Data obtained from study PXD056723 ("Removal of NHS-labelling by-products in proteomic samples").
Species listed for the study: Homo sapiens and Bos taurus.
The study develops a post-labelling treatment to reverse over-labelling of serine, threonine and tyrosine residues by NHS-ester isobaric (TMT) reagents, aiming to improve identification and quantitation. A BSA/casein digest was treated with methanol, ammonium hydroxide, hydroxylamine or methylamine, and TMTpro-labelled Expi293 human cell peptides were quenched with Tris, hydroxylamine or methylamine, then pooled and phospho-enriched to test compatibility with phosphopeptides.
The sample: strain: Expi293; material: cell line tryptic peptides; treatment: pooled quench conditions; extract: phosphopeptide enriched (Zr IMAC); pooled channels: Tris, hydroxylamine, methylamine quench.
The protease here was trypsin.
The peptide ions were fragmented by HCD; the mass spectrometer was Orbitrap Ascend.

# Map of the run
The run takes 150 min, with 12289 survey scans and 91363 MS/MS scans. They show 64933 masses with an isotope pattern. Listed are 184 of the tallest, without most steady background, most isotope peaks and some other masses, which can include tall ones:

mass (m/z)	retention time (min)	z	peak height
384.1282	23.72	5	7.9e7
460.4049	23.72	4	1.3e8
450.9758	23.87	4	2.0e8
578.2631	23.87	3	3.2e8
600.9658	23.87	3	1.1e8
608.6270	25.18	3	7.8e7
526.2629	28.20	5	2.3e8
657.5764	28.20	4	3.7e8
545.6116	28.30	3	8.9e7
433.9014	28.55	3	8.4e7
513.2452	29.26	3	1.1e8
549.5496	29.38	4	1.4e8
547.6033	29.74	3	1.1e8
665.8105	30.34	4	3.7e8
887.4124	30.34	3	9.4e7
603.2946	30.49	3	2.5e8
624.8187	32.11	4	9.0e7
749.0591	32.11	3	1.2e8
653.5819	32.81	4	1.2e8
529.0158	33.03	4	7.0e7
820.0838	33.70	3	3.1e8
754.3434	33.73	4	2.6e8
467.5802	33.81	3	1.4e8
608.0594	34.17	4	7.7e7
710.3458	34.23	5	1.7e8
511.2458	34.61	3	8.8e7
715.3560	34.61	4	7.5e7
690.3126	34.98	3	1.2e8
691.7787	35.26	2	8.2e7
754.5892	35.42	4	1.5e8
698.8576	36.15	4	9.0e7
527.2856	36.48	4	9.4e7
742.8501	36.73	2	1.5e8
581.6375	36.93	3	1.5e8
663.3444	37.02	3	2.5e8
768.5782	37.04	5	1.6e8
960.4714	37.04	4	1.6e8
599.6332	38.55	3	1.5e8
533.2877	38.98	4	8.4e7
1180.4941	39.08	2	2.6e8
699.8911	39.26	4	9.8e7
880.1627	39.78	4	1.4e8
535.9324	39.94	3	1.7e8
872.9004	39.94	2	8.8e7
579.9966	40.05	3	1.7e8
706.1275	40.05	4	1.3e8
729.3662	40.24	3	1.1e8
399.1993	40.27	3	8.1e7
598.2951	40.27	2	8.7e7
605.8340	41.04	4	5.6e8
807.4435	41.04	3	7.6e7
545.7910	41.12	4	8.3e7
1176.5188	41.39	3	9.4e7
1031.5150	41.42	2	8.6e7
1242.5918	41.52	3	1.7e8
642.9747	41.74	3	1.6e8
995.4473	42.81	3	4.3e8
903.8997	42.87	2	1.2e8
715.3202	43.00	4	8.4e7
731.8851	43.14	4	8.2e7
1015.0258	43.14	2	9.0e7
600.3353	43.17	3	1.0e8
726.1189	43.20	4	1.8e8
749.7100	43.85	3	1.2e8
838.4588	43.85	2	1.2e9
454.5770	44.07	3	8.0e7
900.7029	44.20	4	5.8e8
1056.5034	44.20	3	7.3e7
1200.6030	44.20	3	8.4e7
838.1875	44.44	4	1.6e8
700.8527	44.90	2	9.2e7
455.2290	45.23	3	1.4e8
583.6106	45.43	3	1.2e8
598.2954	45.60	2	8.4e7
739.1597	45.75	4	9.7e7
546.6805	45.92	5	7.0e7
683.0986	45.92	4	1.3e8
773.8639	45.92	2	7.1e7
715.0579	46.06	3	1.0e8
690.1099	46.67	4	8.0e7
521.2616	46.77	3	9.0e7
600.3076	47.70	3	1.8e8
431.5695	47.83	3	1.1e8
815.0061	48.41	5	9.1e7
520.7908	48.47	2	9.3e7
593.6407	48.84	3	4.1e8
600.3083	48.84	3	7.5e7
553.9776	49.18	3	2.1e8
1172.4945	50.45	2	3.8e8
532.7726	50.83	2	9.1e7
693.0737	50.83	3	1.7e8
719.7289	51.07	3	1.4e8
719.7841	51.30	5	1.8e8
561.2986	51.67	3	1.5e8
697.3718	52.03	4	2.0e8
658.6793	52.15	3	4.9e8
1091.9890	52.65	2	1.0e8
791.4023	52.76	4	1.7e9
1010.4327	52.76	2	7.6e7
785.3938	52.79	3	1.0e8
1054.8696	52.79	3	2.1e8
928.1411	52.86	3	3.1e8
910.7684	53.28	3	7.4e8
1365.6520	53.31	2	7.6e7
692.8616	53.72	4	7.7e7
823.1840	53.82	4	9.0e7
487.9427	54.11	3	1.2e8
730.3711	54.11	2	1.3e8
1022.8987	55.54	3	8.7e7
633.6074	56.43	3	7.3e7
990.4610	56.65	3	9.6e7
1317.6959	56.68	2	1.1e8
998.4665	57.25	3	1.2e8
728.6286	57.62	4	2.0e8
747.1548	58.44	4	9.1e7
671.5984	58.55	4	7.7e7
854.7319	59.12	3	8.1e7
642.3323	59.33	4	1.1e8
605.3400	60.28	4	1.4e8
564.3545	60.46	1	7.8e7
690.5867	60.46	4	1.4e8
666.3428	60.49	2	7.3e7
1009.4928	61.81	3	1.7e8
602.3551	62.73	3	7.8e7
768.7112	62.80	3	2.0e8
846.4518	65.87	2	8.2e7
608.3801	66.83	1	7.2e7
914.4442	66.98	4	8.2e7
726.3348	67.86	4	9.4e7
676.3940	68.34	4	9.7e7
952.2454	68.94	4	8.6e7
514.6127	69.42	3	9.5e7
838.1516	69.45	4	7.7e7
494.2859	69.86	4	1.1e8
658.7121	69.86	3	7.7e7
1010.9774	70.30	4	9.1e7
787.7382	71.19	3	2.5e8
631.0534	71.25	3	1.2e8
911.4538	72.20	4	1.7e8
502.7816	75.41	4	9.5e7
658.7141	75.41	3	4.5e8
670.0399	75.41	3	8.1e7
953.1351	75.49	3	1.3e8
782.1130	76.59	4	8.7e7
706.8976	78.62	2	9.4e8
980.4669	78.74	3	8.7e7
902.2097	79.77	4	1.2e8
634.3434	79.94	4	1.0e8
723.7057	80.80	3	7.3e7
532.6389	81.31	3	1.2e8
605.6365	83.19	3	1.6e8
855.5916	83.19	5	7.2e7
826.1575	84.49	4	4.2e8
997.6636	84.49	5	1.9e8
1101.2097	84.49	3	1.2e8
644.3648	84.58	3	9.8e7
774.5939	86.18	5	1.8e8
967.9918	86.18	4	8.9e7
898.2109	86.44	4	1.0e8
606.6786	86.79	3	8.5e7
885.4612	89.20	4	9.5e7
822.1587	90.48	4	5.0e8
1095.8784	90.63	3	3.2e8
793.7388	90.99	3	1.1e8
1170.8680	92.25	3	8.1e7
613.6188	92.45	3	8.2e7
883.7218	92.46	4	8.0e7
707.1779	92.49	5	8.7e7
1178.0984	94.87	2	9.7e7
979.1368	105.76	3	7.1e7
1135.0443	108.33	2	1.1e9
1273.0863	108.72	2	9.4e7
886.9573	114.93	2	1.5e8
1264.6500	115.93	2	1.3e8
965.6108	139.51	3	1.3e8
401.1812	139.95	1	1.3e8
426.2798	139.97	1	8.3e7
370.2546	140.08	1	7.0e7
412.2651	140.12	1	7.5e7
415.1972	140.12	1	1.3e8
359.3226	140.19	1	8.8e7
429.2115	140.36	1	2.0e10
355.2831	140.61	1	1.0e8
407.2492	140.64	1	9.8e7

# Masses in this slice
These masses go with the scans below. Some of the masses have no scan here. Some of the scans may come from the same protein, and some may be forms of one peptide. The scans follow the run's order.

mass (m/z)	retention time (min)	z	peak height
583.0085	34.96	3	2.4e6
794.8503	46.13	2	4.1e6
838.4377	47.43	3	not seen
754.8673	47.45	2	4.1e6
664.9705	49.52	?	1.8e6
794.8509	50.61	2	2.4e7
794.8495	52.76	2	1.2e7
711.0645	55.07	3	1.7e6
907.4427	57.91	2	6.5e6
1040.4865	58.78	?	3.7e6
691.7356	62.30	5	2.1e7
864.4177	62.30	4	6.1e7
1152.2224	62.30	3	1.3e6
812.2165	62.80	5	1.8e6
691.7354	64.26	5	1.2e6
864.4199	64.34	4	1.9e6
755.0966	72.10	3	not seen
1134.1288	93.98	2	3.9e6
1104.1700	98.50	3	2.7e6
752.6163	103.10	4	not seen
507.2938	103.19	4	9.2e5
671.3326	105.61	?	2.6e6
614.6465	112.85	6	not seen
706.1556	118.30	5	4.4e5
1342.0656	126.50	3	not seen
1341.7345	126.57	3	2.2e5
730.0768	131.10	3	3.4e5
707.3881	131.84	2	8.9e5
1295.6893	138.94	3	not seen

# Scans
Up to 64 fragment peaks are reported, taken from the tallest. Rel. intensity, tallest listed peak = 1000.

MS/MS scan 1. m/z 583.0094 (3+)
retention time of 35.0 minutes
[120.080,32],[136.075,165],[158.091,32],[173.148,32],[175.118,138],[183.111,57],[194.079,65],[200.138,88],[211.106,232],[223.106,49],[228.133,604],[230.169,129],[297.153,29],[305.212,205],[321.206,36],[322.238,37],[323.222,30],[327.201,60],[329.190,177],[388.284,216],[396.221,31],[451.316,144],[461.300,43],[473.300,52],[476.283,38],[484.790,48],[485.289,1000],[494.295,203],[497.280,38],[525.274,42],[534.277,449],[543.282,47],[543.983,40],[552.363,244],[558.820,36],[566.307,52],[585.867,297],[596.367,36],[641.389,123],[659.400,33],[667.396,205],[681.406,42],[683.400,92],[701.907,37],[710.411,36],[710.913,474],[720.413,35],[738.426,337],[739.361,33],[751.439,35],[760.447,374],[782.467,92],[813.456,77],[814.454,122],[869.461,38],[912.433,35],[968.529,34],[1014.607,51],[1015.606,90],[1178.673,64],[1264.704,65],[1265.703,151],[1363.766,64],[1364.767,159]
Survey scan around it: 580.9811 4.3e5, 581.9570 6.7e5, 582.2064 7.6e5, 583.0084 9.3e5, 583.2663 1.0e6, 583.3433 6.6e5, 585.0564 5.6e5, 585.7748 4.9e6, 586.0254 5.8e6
Best match: VQVSYK(tmtpro)GETK(tmtpro) 99%
Assigned peaks: 451.316 (y1), 552.363 (y2), 681.406 (y3), 738.426 (y4), 585.867 (y5++), 667.396 (y6++), 710.913 (y7++), 760.447 (y8++), 228.133 (b2), 327.201 (b3), 720.413 (y4-H2O), 701.907 (y7-H2O++), 751.439 (y8-H2O++), 211.106 (b2-NH3), 396.221 (b4-H2O), 200.138 (a2), 596.367 (internal YK(tmtpro)), 683.400 (internal SYK(tmtpro)), 782.467 (internal VSYK(tmtpro)), 136.075 (Imm-Y), 305.212 (intact tag)

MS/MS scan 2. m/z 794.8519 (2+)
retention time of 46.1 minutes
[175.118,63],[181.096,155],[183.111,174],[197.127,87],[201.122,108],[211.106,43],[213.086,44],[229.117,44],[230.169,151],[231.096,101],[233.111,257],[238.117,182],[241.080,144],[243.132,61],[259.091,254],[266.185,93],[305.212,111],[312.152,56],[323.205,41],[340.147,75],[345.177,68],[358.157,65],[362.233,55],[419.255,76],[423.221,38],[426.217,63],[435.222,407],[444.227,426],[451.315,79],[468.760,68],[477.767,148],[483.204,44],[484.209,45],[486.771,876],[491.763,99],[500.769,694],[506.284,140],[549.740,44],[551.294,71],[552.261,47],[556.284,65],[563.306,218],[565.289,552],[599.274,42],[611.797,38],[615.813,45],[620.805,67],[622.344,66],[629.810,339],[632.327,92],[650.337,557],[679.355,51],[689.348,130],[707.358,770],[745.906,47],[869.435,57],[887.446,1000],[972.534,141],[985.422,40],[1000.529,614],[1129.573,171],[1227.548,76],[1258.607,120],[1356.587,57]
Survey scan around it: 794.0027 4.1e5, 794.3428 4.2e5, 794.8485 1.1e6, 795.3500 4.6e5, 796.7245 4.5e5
Best match: (tmtpro)-GGSGSGPT(ph)IEEVD 99%
Assigned peaks: 233.111 (y2), 362.233 (b1), 419.255 (b2), 506.284 (b3), 563.306 (b4), 650.337 (b5), 707.358 (b6), 985.422 (b8), 1227.548 (b10), 1356.587 (b11), 632.327 (b5-H2O), 689.348 (b6-H2O), 887.446 (b8-H3PO4), 1000.529 (b9-H3PO4), 1129.573 (b10-H3PO4), 1258.607 (b11-H3PO4), 622.344 (a5), 340.147 (internal EEV-H2O), 358.157 (internal EEV), 305.212 (intact tag)

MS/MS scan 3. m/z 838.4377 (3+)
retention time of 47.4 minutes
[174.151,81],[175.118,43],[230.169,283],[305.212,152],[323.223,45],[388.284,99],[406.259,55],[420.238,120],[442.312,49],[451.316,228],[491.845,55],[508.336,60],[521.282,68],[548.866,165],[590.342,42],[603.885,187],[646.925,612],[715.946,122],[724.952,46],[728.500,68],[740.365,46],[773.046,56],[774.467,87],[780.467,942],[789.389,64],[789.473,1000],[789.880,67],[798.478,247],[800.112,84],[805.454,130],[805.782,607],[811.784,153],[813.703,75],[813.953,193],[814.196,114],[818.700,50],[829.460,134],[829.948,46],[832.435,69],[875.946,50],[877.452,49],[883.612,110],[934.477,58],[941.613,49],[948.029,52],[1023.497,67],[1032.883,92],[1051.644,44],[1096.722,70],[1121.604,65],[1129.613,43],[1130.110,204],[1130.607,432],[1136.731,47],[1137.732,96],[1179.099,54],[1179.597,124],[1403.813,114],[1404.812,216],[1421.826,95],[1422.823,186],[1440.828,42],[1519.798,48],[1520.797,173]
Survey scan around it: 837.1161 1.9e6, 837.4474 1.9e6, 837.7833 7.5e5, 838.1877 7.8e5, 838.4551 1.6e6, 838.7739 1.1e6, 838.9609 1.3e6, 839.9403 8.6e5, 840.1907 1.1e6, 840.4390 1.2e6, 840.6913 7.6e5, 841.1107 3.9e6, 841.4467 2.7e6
Best match: (tmtpro)-DTPTSAGPNS(ph)FNK(tmtpro)GK(tmtpro) 98%
Assigned peaks: 451.316 (y1), 508.336 (y2), 420.238 (b1), 521.282 (b2), 877.452 (b6), 934.477 (b7), 948.029 (y13-H3PO4++), 590.342 (a3), 805.782 (precursor-H3PO4+++), 832.435 (precursor-H2O+++), 305.212 (intact tag)

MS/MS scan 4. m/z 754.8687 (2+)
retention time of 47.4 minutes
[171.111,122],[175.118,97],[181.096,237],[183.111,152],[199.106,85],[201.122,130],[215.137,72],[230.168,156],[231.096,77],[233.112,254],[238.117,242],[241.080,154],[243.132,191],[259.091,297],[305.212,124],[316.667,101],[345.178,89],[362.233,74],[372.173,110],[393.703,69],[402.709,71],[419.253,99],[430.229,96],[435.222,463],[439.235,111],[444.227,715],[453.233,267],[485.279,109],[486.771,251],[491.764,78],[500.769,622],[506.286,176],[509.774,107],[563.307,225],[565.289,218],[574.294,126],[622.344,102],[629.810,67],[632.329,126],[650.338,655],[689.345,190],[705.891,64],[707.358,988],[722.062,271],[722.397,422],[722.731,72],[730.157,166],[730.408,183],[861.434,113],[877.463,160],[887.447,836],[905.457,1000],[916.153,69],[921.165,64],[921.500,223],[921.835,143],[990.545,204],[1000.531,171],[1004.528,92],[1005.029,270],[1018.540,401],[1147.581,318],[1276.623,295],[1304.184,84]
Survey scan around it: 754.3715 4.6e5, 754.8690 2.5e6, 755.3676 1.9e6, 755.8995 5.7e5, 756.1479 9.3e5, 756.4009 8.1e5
Compared with scan 2, the neutral mass is about 79.97 Da lighter. Shared peaks include scan 2's b1, b2, b3, b4, b5, b6 and y2. Shifted by that mass: that scan's b8 to 905.457, b10 to 1147.581, b11 to 1276.623.
Best match: (tmtpro)-GGSGSGPTIEEVD 99%
Assigned peaks: 233.112 (y2), 362.233 (b1), 419.253 (b2), 506.286 (b3), 563.307 (b4), 650.338 (b5), 707.358 (b6), 905.457 (b8), 1018.540 (b9), 1147.581 (b10), 1276.623 (b11), 632.329 (b5-H2O), 689.345 (b6-H2O), 887.447 (b8-H2O), 1000.531 (b9-H2O), 622.344 (a5), 877.463 (a8), 990.545 (a9), 171.111 (internal PT-CO), 181.096 (internal PT-H2O), 199.106 (internal PT), 215.137 (internal TI), 231.096 (internal EE-CO), 241.080 (internal EE-H2O), 243.132 (internal IE), 259.091 (internal EE), 372.173 (internal IEE), 305.212 (intact tag)

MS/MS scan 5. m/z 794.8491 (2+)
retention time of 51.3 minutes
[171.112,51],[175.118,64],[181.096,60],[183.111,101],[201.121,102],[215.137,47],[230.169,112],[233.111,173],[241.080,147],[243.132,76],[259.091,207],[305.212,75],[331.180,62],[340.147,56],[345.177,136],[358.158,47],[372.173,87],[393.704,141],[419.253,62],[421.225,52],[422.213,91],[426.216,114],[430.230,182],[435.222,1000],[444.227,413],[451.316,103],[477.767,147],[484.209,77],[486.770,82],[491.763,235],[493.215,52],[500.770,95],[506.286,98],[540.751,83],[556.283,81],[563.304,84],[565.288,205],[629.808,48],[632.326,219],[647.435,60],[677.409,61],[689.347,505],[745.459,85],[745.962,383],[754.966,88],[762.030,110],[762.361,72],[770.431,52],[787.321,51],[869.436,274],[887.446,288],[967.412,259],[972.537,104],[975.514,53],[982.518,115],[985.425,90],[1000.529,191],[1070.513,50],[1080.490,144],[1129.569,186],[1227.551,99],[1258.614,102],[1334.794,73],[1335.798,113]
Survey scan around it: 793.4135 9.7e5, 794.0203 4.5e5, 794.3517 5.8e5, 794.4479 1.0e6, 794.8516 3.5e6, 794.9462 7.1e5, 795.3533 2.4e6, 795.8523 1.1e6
Same precursor as scan 2, but 5 min later. A modification may sit on another residue here, which would move the fragments between the two sites. Recurring here: that scan's b2, b3, b4, b8, b10 and y2.
Best match: (tmtpro)-GGSGS(ph)GPTIEEVD 99%
Assigned peaks: 233.111 (y2), 419.253 (b2), 506.286 (b3), 563.304 (b4), 787.321 (b6), 985.425 (b8), 1227.551 (b10), 632.326 (b5-H3PO4), 689.347 (b6-H3PO4), 887.446 (b8-H3PO4), 967.412 (b8-H2O), 1000.529 (b9-H3PO4), 1080.490 (b9-H2O), 1129.569 (b10-H3PO4), 1258.614 (b11-H3PO4), 340.147 (internal EEV-H2O), 358.158 (internal EEV), 372.173 (internal IEE), 305.212 (intact tag)

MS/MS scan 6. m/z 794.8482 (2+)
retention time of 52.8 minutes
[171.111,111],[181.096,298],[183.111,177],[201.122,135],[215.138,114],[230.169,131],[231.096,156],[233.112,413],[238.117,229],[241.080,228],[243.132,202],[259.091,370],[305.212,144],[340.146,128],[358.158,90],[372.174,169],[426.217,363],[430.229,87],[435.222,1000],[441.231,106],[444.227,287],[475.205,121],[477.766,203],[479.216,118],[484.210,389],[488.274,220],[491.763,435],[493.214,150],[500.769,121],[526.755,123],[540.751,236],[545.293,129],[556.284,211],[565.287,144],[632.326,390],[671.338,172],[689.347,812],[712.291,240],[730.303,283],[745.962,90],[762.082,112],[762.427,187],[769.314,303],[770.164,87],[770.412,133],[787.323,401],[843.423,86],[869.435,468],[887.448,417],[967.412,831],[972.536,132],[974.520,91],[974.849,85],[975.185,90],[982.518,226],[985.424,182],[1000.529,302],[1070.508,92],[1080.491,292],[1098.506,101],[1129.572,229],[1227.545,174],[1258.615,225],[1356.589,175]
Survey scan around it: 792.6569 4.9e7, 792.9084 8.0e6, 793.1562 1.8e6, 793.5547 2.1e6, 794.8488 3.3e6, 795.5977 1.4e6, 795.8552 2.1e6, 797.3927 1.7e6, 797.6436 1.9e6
Same precursor as scan 5. A modification may sit on another residue here, which would move the fragments between the two sites. The peaks in common include scan 5's b6, b8, b10 and y2.
Best match: (tmtpro)-GGS(ph)GSGPTIEEVD 99%
Assigned peaks: 233.112 (y2), 730.303 (b5), 787.323 (b6), 985.424 (b8), 1098.506 (b9), 1227.545 (b10), 1356.589 (b11), 488.274 (b3-H3PO4), 545.293 (b4-H3PO4), 632.326 (b5-H3PO4), 712.291 (b5-H2O), 689.347 (b6-H3PO4), 769.314 (b6-H2O), 887.448 (b8-H3PO4), 967.412 (b8-H2O), 1000.529 (b9-H3PO4), 1080.491 (b9-H2O), 1129.572 (b10-H3PO4), 1258.615 (b11-H3PO4), 1070.508 (a9), 215.138 (internal TI), 231.096 (internal EE-CO), 241.080 (internal EE-H2O), 243.132 (internal IE), 259.091 (internal EE), 340.146 (internal EEV-H2O), 358.158 (internal EEV), 372.174 (internal IEE), 441.231 (internal PTIE), 305.212 (intact tag)

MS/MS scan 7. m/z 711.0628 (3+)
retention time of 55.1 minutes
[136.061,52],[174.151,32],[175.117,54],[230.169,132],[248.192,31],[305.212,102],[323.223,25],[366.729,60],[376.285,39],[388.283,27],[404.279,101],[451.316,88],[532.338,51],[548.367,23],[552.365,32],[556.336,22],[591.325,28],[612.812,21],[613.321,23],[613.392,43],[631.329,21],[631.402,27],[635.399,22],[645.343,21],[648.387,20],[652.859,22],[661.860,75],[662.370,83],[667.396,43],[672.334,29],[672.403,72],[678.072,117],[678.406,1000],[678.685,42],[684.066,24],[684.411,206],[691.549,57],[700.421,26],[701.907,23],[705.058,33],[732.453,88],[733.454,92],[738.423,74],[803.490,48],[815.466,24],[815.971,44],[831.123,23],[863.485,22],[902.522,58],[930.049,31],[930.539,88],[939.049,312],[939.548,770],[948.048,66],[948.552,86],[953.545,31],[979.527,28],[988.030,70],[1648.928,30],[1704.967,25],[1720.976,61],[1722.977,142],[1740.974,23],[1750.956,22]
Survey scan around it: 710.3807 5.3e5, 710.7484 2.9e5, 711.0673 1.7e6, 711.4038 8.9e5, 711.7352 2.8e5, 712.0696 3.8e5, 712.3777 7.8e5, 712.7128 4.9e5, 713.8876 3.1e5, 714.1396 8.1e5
Compared with scan 1, this peptide measures about 384.16 Da heavier. Recurring here: that scan's y1, y2, y4 and y6++.
Best match: (tmtpro)-VQVS(ph)YK(tmtpro)GETK(tmtpro) 99%
Assigned peaks: 451.316 (y1), 552.365 (y2), 738.423 (y4), 667.396 (y6++), 404.279 (b1), 532.338 (b2), 631.402 (b3), 701.907 (y7-H3PO4++), 815.466 (y9-H3PO4++), 613.392 (b3-H2O), 700.421 (b4-H3PO4), 863.485 (b5-H3PO4), 648.387 (b6-H3PO4++), 376.285 (a1), 678.406 (precursor-H3PO4+++), 705.058 (precursor-H2O+++), 305.212 (intact tag), 815.971 (y9-H3PO4++ iso1)

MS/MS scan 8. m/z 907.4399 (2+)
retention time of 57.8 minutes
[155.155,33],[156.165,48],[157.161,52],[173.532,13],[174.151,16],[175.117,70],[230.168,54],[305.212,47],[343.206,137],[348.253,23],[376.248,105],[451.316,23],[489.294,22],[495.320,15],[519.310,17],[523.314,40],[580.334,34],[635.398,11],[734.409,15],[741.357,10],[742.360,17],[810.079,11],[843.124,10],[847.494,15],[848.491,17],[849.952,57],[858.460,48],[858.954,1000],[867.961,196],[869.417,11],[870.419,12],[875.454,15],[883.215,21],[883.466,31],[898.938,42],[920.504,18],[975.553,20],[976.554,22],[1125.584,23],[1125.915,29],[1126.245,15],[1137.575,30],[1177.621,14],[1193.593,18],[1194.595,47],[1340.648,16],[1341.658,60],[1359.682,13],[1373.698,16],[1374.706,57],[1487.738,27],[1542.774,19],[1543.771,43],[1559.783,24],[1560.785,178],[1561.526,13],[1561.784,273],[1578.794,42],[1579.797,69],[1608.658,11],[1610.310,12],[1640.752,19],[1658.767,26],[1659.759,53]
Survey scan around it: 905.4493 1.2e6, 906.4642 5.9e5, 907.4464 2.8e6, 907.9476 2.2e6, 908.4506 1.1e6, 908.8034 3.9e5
Best match: (tmtpro)-AFGPGLQGGSAGS(ph)PAR 85%; else (tmtpro)-AFGPGLQGGS(ph)AGSPAR 10%
Localization is not certain.
Assigned peaks under the best match: 175.117 (y1), 343.206 (y3), 376.248 (b1), 523.314 (b2), 580.334 (b3), 734.409 (b5), 847.494 (b6), 975.553 (b7), 741.357 (y9-H3PO4), 869.417 (y10-H3PO4), 1193.593 (y14-H3PO4), 1340.648 (y15-H3PO4), 1373.698 (b13-H3PO4), 348.253 (a1), 495.320 (a2), 858.460 (precursor-H3PO4++), 305.212 (intact tag), 870.419 (y10-H3PO4 iso1), 976.554 (b7 iso1)

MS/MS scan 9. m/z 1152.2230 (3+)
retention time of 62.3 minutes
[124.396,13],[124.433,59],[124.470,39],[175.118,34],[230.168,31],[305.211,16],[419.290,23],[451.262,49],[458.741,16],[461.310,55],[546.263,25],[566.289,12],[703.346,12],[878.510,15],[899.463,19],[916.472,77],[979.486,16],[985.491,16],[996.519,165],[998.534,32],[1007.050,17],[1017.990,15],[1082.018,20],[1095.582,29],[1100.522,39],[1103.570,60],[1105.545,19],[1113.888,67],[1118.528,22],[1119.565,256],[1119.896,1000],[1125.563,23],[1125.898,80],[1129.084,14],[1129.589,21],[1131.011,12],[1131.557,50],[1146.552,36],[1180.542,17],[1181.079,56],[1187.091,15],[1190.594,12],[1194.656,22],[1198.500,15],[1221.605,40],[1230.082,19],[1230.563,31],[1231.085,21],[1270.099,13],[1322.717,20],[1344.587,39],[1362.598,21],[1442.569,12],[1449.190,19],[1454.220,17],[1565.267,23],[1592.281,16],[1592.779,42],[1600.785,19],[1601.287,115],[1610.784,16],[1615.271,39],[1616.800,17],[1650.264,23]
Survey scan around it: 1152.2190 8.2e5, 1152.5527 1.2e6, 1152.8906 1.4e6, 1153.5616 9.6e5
Best match: (tmtpro)-RPNEDS(ph)DEDEEK(tmtpro)GAVVPPVHDIYR 99%
Assigned peaks: 175.118 (y1), 451.262 (y3), 566.289 (y4), 703.346 (y5), 899.463 (y7), 996.519 (y8), 1095.582 (y9), 1194.656 (y10), 1322.717 (y12), 1007.050 (y15++), 1129.084 (y17++), 1270.099 (y19++), 461.310 (b1), 916.472 (b5), 458.741 (b5++), 1198.500 (b7), 1442.569 (b9), 1131.011 (b14++), 1180.542 (b15++), 1230.082 (b16++), 979.486 (y8-NH3), 998.534 (y15-NH3++), 985.491 (b6-H3PO4), 1100.522 (b7-H3PO4), 1344.587 (b9-H3PO4), 1017.990 (b12-H3PO4++), 1082.018 (b14-H3PO4++), 1131.557 (b15-H3PO4++), 1181.079 (b16-H3PO4++), 1119.565 (precursor-H3PO4+++), 1146.552 (precursor-NH3+++), 546.263 (internal PPVHD), 305.211 (intact tag), 1129.589 (y17++ iso1)

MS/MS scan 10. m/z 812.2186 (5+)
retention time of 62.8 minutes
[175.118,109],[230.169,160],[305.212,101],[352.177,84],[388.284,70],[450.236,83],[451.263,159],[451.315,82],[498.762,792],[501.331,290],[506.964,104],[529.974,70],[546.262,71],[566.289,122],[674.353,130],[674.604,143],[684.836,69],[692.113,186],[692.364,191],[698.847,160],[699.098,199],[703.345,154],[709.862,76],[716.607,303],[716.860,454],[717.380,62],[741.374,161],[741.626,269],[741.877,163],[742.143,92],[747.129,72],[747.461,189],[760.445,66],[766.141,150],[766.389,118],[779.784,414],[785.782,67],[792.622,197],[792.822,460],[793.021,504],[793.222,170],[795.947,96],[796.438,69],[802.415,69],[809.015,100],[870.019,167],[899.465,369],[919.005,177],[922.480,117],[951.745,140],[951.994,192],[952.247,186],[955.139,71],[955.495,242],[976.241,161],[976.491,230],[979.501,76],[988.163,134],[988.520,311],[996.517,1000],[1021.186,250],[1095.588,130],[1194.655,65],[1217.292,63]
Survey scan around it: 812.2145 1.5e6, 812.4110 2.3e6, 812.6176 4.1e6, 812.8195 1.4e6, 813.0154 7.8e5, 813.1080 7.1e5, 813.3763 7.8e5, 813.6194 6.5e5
Relative to scan 9, the neutral mass is about 602.41 Da heavier. The peaks in common include scan 9's y1, y3, y4, y5, y7, y8, y9 and y10.
Best match: (tmtpro)-AVK(tmtpro)RPNEDS(ph)DEDEEK(tmtpro)GAVVPPVHDIYR 90%
Assigned peaks: 175.118 (y1), 451.263 (y3), 566.289 (y4), 703.345 (y5), 352.177 (y5++), 802.415 (y6), 899.465 (y7), 450.236 (y7++), 996.517 (y8), 498.762 (y8++), 1095.588 (y9), 1194.655 (y10), 506.964 (b8+++), 955.139 (b17+++), 988.163 (b18+++), 1021.186 (b19+++), 979.501 (y8-NH3), 792.622 (precursor-H3PO4^5), 546.262 (internal PPVHD), 305.212 (intact tag), 792.822 (precursor-H3PO4^5 iso1), 793.021 (precursor-H3PO4^5 iso2), 793.222 (precursor-H3PO4^5 iso3)

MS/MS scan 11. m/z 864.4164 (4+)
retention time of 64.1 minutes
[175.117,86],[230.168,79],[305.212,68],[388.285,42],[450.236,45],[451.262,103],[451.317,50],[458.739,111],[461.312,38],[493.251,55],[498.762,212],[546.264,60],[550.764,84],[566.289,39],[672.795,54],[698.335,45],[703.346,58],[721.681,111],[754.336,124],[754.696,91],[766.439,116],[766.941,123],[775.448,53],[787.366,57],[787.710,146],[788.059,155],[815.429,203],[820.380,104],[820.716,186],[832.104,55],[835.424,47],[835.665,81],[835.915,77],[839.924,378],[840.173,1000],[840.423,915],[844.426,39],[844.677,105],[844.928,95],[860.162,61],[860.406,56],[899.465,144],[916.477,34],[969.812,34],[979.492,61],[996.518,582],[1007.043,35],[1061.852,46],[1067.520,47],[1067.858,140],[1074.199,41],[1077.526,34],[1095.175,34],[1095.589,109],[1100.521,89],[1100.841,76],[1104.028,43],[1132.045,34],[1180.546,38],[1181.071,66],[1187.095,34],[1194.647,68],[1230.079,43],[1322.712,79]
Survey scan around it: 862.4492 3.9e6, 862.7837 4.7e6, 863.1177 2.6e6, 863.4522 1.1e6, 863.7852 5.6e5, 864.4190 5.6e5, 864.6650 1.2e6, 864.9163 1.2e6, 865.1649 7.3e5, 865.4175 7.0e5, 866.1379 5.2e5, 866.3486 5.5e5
Same neutral mass as scan 9, at another charge, but 2 min later. Recurring here: scan 9's y4, y5, y7, y8, y9, y10, y12 and y15++.
Best match: (tmtpro)-RPNEDS(ph)DEDEEK(tmtpro)GAVVPPVHDIYR 99%
Assigned peaks: 175.117 (y1), 451.262 (y3), 566.289 (y4), 703.346 (y5), 899.465 (y7), 450.236 (y7++), 996.518 (y8), 498.762 (y8++), 1095.589 (y9), 1194.647 (y10), 1322.712 (y12), 1007.043 (y15++), 461.312 (b1), 916.477 (b5), 458.739 (b5++), 754.336 (b14+++), 1180.546 (b15++), 787.366 (b15+++), 1230.079 (b16++), 820.380 (b16+++), 979.492 (y8-NH3), 493.251 (b6-H3PO4++), 1100.521 (b7-H3PO4), 550.764 (b7-H3PO4++), 672.795 (b9-H3PO4++), 839.924 (precursor-H3PO4++++), 860.162 (precursor-NH3++++), 546.264 (internal PPVHD), 305.212 (intact tag), 820.716 (b16+++ iso1), 840.173 (precursor-H3PO4++++ iso1), 840.423 (precursor-H3PO4++++ iso2), 860.406 (precursor-NH3++++ iso1)

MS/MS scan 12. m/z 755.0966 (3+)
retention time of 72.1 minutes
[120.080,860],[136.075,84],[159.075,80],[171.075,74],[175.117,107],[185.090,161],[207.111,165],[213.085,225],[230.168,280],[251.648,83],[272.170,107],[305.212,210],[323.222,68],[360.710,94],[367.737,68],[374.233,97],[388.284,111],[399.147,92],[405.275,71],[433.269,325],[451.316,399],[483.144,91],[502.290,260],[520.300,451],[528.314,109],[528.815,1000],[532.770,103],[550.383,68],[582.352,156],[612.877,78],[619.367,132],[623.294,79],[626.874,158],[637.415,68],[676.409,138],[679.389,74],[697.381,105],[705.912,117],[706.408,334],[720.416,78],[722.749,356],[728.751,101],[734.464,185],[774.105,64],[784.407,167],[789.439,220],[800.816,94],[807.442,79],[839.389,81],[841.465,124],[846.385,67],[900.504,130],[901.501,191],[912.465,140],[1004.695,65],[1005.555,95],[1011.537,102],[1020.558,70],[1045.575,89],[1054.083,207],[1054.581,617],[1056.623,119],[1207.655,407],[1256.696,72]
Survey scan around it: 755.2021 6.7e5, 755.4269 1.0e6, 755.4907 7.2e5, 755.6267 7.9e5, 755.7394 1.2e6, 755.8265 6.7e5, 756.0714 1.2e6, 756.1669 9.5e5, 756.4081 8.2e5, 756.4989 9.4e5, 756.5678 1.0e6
Best match: (tmtpro)-K(tmtpro)FGDPVVQSDMK(tmtpro) 99%
Assigned peaks: 451.316 (y1), 582.352 (y2), 697.381 (y3), 784.407 (y4), 912.465 (y5), 1011.537 (y6), 1207.655 (y8), 1056.623 (b4), 528.815 (b4++), 626.874 (b6++), 676.409 (b7++), 841.465 (b10++), 520.300 (b4-NH3++), 120.080 (Imm-F), 305.212 (intact tag)

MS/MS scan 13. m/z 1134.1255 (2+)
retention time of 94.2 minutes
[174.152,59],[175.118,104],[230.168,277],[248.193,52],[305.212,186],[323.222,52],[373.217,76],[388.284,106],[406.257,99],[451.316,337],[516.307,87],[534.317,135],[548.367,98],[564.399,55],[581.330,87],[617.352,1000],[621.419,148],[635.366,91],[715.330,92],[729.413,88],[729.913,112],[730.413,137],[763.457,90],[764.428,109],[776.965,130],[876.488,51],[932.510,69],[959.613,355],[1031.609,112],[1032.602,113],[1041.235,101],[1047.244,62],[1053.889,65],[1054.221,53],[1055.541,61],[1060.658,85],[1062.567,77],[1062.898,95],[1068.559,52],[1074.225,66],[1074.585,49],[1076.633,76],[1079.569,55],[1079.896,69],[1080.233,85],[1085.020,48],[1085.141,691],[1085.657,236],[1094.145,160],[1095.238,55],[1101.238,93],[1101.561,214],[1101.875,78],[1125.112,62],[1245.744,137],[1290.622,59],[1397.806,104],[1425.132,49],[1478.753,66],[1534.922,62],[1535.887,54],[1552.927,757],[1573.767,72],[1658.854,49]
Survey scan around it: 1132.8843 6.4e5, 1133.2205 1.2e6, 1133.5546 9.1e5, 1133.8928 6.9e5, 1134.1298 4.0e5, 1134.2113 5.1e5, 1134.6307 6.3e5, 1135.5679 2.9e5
Best match: (tmtpro)-TQT(ph)PPLGQTPQLGLK(tmtpro) 99%
Assigned peaks: 451.316 (y1), 564.399 (y2), 621.419 (y3), 959.613 (y6), 1060.658 (y7), 1245.744 (y9), 1552.927 (y12), 776.965 (y12++), 406.257 (b1), 534.317 (b2), 715.330 (b3), 1534.922 (y12-H2O), 1535.887 (y12-NH3), 516.307 (b2-H2O), 617.352 (b3-H3PO4), 1290.622 (b9-H2O), 1085.141 (precursor-H3PO4++), 1125.112 (precursor-H2O++), 305.212 (intact tag)

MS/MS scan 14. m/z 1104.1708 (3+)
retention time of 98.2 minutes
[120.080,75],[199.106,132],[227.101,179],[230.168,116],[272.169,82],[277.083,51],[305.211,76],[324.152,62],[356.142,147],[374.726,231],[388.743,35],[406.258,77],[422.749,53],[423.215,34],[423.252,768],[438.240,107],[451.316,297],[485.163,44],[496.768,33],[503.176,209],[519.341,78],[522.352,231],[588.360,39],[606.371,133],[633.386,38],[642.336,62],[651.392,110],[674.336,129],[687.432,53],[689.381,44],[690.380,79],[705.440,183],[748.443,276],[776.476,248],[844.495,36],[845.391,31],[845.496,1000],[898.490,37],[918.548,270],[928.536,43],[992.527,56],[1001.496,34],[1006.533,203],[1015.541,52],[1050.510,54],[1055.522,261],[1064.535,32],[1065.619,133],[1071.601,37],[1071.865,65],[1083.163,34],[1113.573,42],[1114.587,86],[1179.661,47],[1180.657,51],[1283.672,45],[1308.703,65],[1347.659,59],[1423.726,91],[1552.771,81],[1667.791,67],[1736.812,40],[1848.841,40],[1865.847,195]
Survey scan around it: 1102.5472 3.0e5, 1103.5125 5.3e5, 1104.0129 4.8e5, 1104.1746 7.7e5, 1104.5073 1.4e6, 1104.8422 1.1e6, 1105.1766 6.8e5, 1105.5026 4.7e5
Best match: (tmtpro)-TLSVAAAFNEDEDS(ph)EPEEM(ox)PPEAK(tmtpro) 99%
Assigned peaks: 451.316 (y1), 522.352 (y2), 651.392 (y3), 748.443 (y4), 374.726 (y4++), 845.496 (y5), 423.252 (y5++), 992.527 (y6), 496.768 (y6++), 1347.659 (y9), 674.336 (y9++), 406.258 (b1), 519.341 (b2), 606.371 (b3), 705.440 (b4), 776.476 (b5), 918.548 (b7), 1065.619 (b8), 1179.661 (b9), 1308.703 (b10), 1423.726 (b11), 1552.771 (b12), 1667.791 (b13), 633.386 (y3-H2O), 928.536 (y6-CH4SO), 1283.672 (y9-CH4SO), 642.336 (y9-CH4SO++), 588.360 (b3-H2O), 687.432 (b4-H2O), 1736.812 (b14-H3PO4), 1865.847 (b15-H3PO4), 199.106 (internal EP-CO), 227.101 (internal EP), 277.083 (internal EM(ox)), 324.152 (internal PPE), 356.142 (internal EPE), 503.176 (internal PEEM(ox)), 120.080 (Imm-F), 305.211 (intact tag), 1180.657 (b9 iso1)

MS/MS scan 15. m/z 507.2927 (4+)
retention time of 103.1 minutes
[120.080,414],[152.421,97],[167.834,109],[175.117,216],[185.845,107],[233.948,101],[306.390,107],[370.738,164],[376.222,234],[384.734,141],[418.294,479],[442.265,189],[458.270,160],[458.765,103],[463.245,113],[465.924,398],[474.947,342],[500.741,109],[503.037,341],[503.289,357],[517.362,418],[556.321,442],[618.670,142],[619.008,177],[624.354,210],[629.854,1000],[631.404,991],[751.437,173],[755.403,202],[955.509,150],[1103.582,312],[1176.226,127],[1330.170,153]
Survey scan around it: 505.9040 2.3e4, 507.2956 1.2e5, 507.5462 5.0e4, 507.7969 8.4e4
Best match: (tmtpro)-LVNHFVEEFK(tmtpro)R 99%
Assigned peaks: 175.117 (y1), 442.265 (y4++), 556.321 (y6++), 629.854 (y7++), 465.924 (y8+++), 755.403 (y9++), 418.294 (b1), 517.362 (b2), 631.404 (b3), 384.734 (b4++), 458.270 (b5++), 751.437 (b4-NH3), 376.222 (b4-NH3++), 503.037 (precursor-NH3++++), 120.080 (Imm-F), 503.289 (precursor-NH3++++ iso1)

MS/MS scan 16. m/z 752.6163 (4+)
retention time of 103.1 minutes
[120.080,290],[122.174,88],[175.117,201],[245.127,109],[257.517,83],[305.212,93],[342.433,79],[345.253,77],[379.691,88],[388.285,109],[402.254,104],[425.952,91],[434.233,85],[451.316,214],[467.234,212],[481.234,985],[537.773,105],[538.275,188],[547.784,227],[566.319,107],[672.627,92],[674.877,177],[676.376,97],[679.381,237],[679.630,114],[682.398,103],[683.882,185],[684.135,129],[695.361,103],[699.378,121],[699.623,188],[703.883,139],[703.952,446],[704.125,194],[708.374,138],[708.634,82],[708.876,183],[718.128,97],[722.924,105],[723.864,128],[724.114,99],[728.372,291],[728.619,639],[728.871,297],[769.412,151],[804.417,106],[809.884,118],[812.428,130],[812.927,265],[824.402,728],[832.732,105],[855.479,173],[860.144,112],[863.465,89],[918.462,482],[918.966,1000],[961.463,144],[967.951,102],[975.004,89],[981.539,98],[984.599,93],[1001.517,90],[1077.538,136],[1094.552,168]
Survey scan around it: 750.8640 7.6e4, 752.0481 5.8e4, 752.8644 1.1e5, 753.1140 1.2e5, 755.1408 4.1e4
Best match: (tmtpro)-FNEEHIPDSPFVVPVAS(ph)PSGDARR 75%; else (tmtpro)-FNEEHIPDSPFVVPVASPS(ph)GDARR 10%
Localization is not certain.
Assigned peaks under the best match: 175.117 (y1), 402.254 (y3), 379.691 (y7++), 566.319 (b2), 695.361 (b3), 824.402 (b4), 961.463 (b5), 481.234 (b5++), 537.773 (b6++), 1094.552 (y11-H3PO4), 547.784 (y11-H3PO4++), 812.428 (y16-H3PO4++), 918.462 (y18-H3PO4++), 975.004 (y19-H3PO4++), 120.080 (Imm-F), 305.212 (intact tag), 918.966 (y18-H3PO4++ iso1)

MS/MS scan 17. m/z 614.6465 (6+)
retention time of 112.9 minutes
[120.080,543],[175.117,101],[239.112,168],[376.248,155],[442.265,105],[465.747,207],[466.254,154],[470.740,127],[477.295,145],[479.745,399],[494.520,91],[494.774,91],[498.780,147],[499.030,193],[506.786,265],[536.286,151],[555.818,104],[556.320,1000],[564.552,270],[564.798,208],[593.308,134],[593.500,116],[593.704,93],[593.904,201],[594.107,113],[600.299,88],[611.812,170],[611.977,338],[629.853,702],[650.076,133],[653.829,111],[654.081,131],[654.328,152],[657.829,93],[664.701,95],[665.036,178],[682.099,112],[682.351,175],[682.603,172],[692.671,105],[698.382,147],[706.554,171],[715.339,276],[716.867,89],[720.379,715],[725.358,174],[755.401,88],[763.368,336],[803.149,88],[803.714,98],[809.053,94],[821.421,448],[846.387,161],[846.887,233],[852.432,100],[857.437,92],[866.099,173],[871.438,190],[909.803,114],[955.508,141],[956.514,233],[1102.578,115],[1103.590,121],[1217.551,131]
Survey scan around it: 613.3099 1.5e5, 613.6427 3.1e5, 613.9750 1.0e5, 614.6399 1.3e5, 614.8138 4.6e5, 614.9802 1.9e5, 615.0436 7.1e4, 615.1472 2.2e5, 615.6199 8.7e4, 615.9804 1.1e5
Against scan 15, the neutral mass is about 1656.69 Da heavier. Recurring here: that scan's y1, y4++, y6++, y7++ and y9++.
Best match: (tmtpro)-ATAGDTHLGGEDFDNRLVNHFVEEFK(tmtpro)R 99%
Assigned peaks: 175.117 (y1), 442.265 (y4++), 506.786 (y5++), 556.320 (y6++), 629.853 (y7++), 698.382 (y8++), 755.401 (y9++), 664.701 (y13+++), 852.432 (y18+++), 871.438 (y19+++), 376.248 (b1), 477.295 (b2), 720.379 (b5), 821.421 (b6), 479.745 (b7++), 536.286 (b8++), 564.798 (b9++), 593.308 (b10++), 657.829 (b11++), 715.339 (b12++), 846.387 (b14++), 725.358 (b18+++), 763.368 (b19+++), 809.053 (b20+++), 470.740 (b7-H2O++), 611.812 (precursor-NH3^6), 239.112 (internal TH), 120.080 (Imm-F), 611.977 (precursor-NH3^6 iso1), 665.036 (y13+++ iso1), 846.887 (b14++ iso1)

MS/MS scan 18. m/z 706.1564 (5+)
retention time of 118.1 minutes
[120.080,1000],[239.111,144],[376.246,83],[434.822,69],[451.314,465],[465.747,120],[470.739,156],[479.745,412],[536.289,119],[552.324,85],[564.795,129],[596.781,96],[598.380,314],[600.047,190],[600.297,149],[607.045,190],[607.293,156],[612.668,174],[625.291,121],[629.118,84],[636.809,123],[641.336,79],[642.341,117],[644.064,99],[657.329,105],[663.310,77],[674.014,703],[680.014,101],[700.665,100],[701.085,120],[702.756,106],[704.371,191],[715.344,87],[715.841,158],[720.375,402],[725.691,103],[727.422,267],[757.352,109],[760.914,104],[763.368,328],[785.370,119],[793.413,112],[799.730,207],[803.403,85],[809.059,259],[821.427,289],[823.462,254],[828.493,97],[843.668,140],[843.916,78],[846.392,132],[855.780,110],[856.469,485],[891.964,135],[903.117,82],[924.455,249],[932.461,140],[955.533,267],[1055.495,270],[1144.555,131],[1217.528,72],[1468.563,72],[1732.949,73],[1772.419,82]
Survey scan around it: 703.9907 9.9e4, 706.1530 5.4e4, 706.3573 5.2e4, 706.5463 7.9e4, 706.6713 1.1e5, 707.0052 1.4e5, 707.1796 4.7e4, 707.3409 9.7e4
Compared with scan 17, this peptide measures about 156.09 Da lighter. Recurring here: that scan's b6, b7++, b8++, b9++, b12++, b14++, b19+++ and b20+++. Shifted by that mass, divided by the ion's charge: that scan's y13+++ to 612.668 (y12+++ here).
Best match: (tmtpro)-ATAGDTHLGGEDFDNRLVNHFVEEFK(tmtpro) 99%
Assigned peaks: 451.314 (y1), 598.380 (y2), 727.422 (y3), 856.469 (y4), 955.533 (y5), 612.668 (y12+++), 376.246 (b1), 720.375 (b5), 821.427 (b6), 479.745 (b7++), 536.289 (b8++), 564.795 (b9++), 715.344 (b12++), 846.392 (b14++), 1144.555 (b19++), 763.368 (b19+++), 809.059 (b20+++), 803.403 (b6-H2O), 470.739 (b7-H2O++), 702.756 (precursor-NH3^5), 239.111 (internal TH), 120.080 (Imm-F)

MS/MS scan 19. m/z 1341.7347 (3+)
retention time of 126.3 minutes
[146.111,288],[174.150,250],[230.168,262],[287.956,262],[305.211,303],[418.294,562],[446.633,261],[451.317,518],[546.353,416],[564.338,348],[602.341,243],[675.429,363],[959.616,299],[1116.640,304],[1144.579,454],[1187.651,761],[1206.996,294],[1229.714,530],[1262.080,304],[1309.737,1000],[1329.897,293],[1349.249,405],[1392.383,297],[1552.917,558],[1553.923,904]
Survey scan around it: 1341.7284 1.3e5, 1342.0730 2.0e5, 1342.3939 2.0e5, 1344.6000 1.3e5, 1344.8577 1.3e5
Best match: (tmtpro)-LQPQITMIPPSAQPPRTQT(ph)PPLGQTPQLGLK(tmtpro) isolated at M+1 25%; else (tmtpro)-LQPQITMIPPSAQPPRTQTPPLGQT(ph)PQLGLK(tmtpro) isolated at M+1 15%; else (tmtpro)-LQPQITMIPPS(ph)AQPPRTQTPPLGQTPQLGLK(tmtpro) isolated at M+1 10%; else (tmtpro)-LQPQITMIPPSAQPPRT(ph)QTPPLGQTPQLGLK(tmtpro) isolated at M+1 5%
Localization is not certain.
Assigned peaks under the best match: 451.317 (y1), 959.616 (y6), 1552.917 (y12), 418.294 (b1), 546.353 (b2), 1116.640 (b7), 1229.714 (b8), 1309.737 (b9-NH3), 305.211 (intact tag), 1553.923 (y12 iso1)

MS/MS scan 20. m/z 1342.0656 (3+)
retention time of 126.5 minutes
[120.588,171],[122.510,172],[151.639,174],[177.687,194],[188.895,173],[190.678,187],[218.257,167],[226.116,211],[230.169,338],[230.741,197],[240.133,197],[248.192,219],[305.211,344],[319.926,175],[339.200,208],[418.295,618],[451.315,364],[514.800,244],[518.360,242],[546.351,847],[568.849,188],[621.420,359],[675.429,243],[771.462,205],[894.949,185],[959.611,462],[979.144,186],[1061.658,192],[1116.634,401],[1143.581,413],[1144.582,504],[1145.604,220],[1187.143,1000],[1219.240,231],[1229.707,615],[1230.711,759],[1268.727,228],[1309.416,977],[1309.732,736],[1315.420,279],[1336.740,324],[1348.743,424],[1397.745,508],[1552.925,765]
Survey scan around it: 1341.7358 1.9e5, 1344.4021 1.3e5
Best match: (tmtpro)-LQPQITMIPPS(ph)AQPPRTQ(deam)TPPLGQTPQLGLK(tmtpro) isolated at M+1 40%; else (tmtpro)-LQPQITMIPPS(ph)AQ(deam)PPRTQTPPLGQTPQLGLK(tmtpro) isolated at M+1 35%; else (tmtpro)-LQPQITMIPPSAQPPRTQT(ph)PPLGQTPQLGLK(tmtpro) isolated at M+2 10%
Assigned peaks under the best match: 451.315 (y1), 621.420 (y3), 959.611 (y6), 1552.925 (y12), 1397.745 (y23++), 418.295 (b1), 546.351 (b2), 771.462 (b4), 1116.634 (b7), 1229.707 (b8), 1348.743 (y23-H3PO4++), 1309.732 (b9-NH3), 1187.143 (b19-H3PO4++), 518.360 (a2), 226.116 (internal QP), 339.200 (internal PQI), 305.211 (intact tag), 1230.711 (b8 iso1)

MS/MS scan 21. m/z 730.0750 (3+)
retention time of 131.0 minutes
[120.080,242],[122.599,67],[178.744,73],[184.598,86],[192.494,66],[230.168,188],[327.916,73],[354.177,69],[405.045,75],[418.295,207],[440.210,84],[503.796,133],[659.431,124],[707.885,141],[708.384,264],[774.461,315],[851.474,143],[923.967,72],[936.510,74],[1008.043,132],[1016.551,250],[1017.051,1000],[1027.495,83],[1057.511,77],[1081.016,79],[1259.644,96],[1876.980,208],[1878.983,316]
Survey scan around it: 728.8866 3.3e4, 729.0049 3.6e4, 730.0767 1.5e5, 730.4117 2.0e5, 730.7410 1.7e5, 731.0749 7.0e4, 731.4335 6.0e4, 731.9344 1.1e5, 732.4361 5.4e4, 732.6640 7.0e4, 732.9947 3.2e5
Best match: (tmtpro)-LLQDFFNGRDLNK(tmtpro) 90%
Assigned peaks: 503.796 (y6++), 707.885 (y9++), 418.295 (b1), 659.431 (b3), 774.461 (b4), 120.080 (Imm-F)

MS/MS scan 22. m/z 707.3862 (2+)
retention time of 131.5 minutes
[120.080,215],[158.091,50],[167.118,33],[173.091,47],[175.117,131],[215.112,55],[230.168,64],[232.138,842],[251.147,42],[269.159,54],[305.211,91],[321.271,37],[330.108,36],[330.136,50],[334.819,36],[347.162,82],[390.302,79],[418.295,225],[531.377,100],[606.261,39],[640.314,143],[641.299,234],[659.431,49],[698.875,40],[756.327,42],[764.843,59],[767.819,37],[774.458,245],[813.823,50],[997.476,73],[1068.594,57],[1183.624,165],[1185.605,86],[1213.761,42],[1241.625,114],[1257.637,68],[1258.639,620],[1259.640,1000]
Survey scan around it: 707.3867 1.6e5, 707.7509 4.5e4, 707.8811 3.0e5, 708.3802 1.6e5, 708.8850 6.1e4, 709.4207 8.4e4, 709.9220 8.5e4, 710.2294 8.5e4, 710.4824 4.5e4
Compared with scan 21, the neutral mass is about 774.45 Da lighter. Recurring here: scan 21's b1, b3 and b4.
Best match: (tmtpro)-LLQDFFNGR 99%
Assigned peaks: 175.117 (y1), 232.138 (y2), 640.314 (y5), 418.295 (b1), 531.377 (b2), 659.431 (b3), 774.458 (b4), 1068.594 (b6), 158.091 (y1-NH3), 215.112 (y2-NH3), 390.302 (a1), 698.875 (precursor-NH3++), 120.080 (Imm-F), 305.211 (intact tag)

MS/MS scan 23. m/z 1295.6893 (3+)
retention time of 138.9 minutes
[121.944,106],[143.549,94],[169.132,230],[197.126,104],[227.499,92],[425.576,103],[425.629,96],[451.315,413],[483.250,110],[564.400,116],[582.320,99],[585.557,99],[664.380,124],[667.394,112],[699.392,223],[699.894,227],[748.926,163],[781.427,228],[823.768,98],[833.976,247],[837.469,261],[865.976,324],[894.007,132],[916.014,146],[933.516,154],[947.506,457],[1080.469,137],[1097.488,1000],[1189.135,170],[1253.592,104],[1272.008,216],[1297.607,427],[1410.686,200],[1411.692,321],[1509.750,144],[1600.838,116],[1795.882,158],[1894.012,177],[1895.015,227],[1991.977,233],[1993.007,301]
Best match: (tmtpro)-M(ox)K(tmtpro)EIAEAYLGYPVTNAVITVPAYFNDSQR 90%
Assigned peaks: 1097.488 (y9), 1297.607 (y11), 1410.686 (y12), 1509.750 (y13), 1795.882 (y16), 1991.977 (y18), 699.392 (b7++), 837.469 (b9++), 865.976 (b10++), 1894.012 (b11), 947.506 (b11++), 1080.469 (y9-NH3), 169.132 (internal PV-CO), 197.126 (internal PV), 483.250 (internal PVTNA), 582.320 (internal PVTNAV), 699.894 (b7++ iso1), 1411.692 (y12 iso1), 1895.015 (b11 iso1)

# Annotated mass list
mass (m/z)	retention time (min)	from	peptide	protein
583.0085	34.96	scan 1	VQVSYK(tmtpro)GETK(tmtpro)	HSPA1A (or a close relative)
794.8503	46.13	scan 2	(tmtpro)-GGSGSGPT(ph)IEEVD	HSPA1A (or a close relative)
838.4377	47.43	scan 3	(tmtpro)-DTPTSAGPNS(ph)FNK(tmtpro)GK(tmtpro)	PCNP
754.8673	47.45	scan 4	(tmtpro)-GGSGSGPTIEEVD	HSPA1A (or a close relative)
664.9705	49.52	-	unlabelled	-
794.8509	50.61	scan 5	(tmtpro)-GGSGS(ph)GPTIEEVD	HSPA1A (or a close relative)
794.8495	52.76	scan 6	(tmtpro)-GGS(ph)GSGPTIEEVD	HSPA1A (or a close relative)
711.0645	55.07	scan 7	(tmtpro)-VQVS(ph)YK(tmtpro)GETK(tmtpro)	HSPA1A (or a close relative)
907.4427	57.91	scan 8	(tmtpro)-AFGPGLQGGSAGS(ph)PAR (site uncertain)	FLNA
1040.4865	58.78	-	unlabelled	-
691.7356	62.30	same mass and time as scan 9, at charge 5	(tmtpro)-RPNEDS(ph)DEDEEK(tmtpro)GAVVPPVHDIYR	CSTF3
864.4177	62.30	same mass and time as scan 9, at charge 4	(tmtpro)-RPNEDS(ph)DEDEEK(tmtpro)GAVVPPVHDIYR	CSTF3
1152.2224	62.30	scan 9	(tmtpro)-RPNEDS(ph)DEDEEK(tmtpro)GAVVPPVHDIYR	CSTF3
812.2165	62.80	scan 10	(tmtpro)-AVK(tmtpro)RPNEDS(ph)DEDEEK(tmtpro)GAVVPPVHDIYR	CSTF3
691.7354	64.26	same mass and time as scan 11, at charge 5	(tmtpro)-RPNEDS(ph)DEDEEK(tmtpro)GAVVPPVHDIYR	CSTF3
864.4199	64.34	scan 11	(tmtpro)-RPNEDS(ph)DEDEEK(tmtpro)GAVVPPVHDIYR	CSTF3
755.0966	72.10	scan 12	(tmtpro)-K(tmtpro)FGDPVVQSDMK(tmtpro)	HSPA1A (or a close relative)
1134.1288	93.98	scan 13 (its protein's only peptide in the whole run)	(tmtpro)-TQT(ph)PPLGQTPQLGLK(tmtpro)	EIF4G2 (rests on one peptide)
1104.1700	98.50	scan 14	(tmtpro)-TLSVAAAFNEDEDS(ph)EPEEM(ox)PPEAK(tmtpro)	PCNP
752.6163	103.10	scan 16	(tmtpro)-FNEEHIPDSPFVVPVAS(ph)PSGDARR (site uncertain)	FLNA
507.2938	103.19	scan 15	(tmtpro)-LVNHFVEEFK(tmtpro)R	HSPA1A (or a close relative)
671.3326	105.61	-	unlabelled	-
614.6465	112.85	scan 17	(tmtpro)-ATAGDTHLGGEDFDNRLVNHFVEEFK(tmtpro)R	HSPA1A (or a close relative)
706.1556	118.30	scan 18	(tmtpro)-ATAGDTHLGGEDFDNRLVNHFVEEFK(tmtpro)	HSPA1A (or a close relative)
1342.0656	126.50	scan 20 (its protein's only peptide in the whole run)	(tmtpro)-LQPQITMIPPS(ph)AQPPRTQ(deam)TPPLGQTPQLGLK(tmtpro) isolated at M+1 (modification uncertain)	EIF4G2 (rests on one peptide)
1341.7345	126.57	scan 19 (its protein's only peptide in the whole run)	(tmtpro)-LQPQITMIPPSAQPPRTQT(ph)PPLGQTPQLGLK(tmtpro) isolated at M+1 (only a guess)	EIF4G2, if the peptide is right (rests on one peptide)
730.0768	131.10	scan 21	(tmtpro)-LLQDFFNGRDLNK(tmtpro)	HSPA1A (or a close relative)
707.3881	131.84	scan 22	(tmtpro)-LLQDFFNGR	HSPA1A (or a close relative)
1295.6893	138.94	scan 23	(tmtpro)-M(ox)K(tmtpro)EIAEAYLGYPVTNAVITVPAYFNDSQR	HSPA1A

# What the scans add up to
- Scans 1, 2, 4, 5, 6, 7, 12, 15, 17, 18, 21, 22 and 23: 9 peptides of Heat shock 70 kDa protein 1A (HSPA1A, P0DMV8). These scans cover residues 77-88, 103-112, 127-155, 221-247, 349-361 and 629-641 of its 641 residues. 8 of the peptides could also come from a close relative.
- Scans 3 and 14: 2 peptides of PEST proteolytic signal-containing nuclear protein (PCNP, Q8WW12). These scans cover residues 106-129 and 138-152 of its 178 residues.
- Scans 8 and 16: 2 peptides of Filamin-A (FLNA, P21333). These scans cover residues 1072-1087 and 2311-2334 of its 2647 residues.
- Scans 9, 10 and 11: 2 peptides of Cleavage stimulation factor subunit 3 (CSTF3, Q12996). These scans cover residues 683-709 of its 717 residues.
- Scans 13 and 20: 2 peptides of Eukaryotic translation initiation factor 4 gamma 2 (EIF4G2, P78344). These scans cover residues 490-520 of its 907 residues. Scan 19 may belong here too.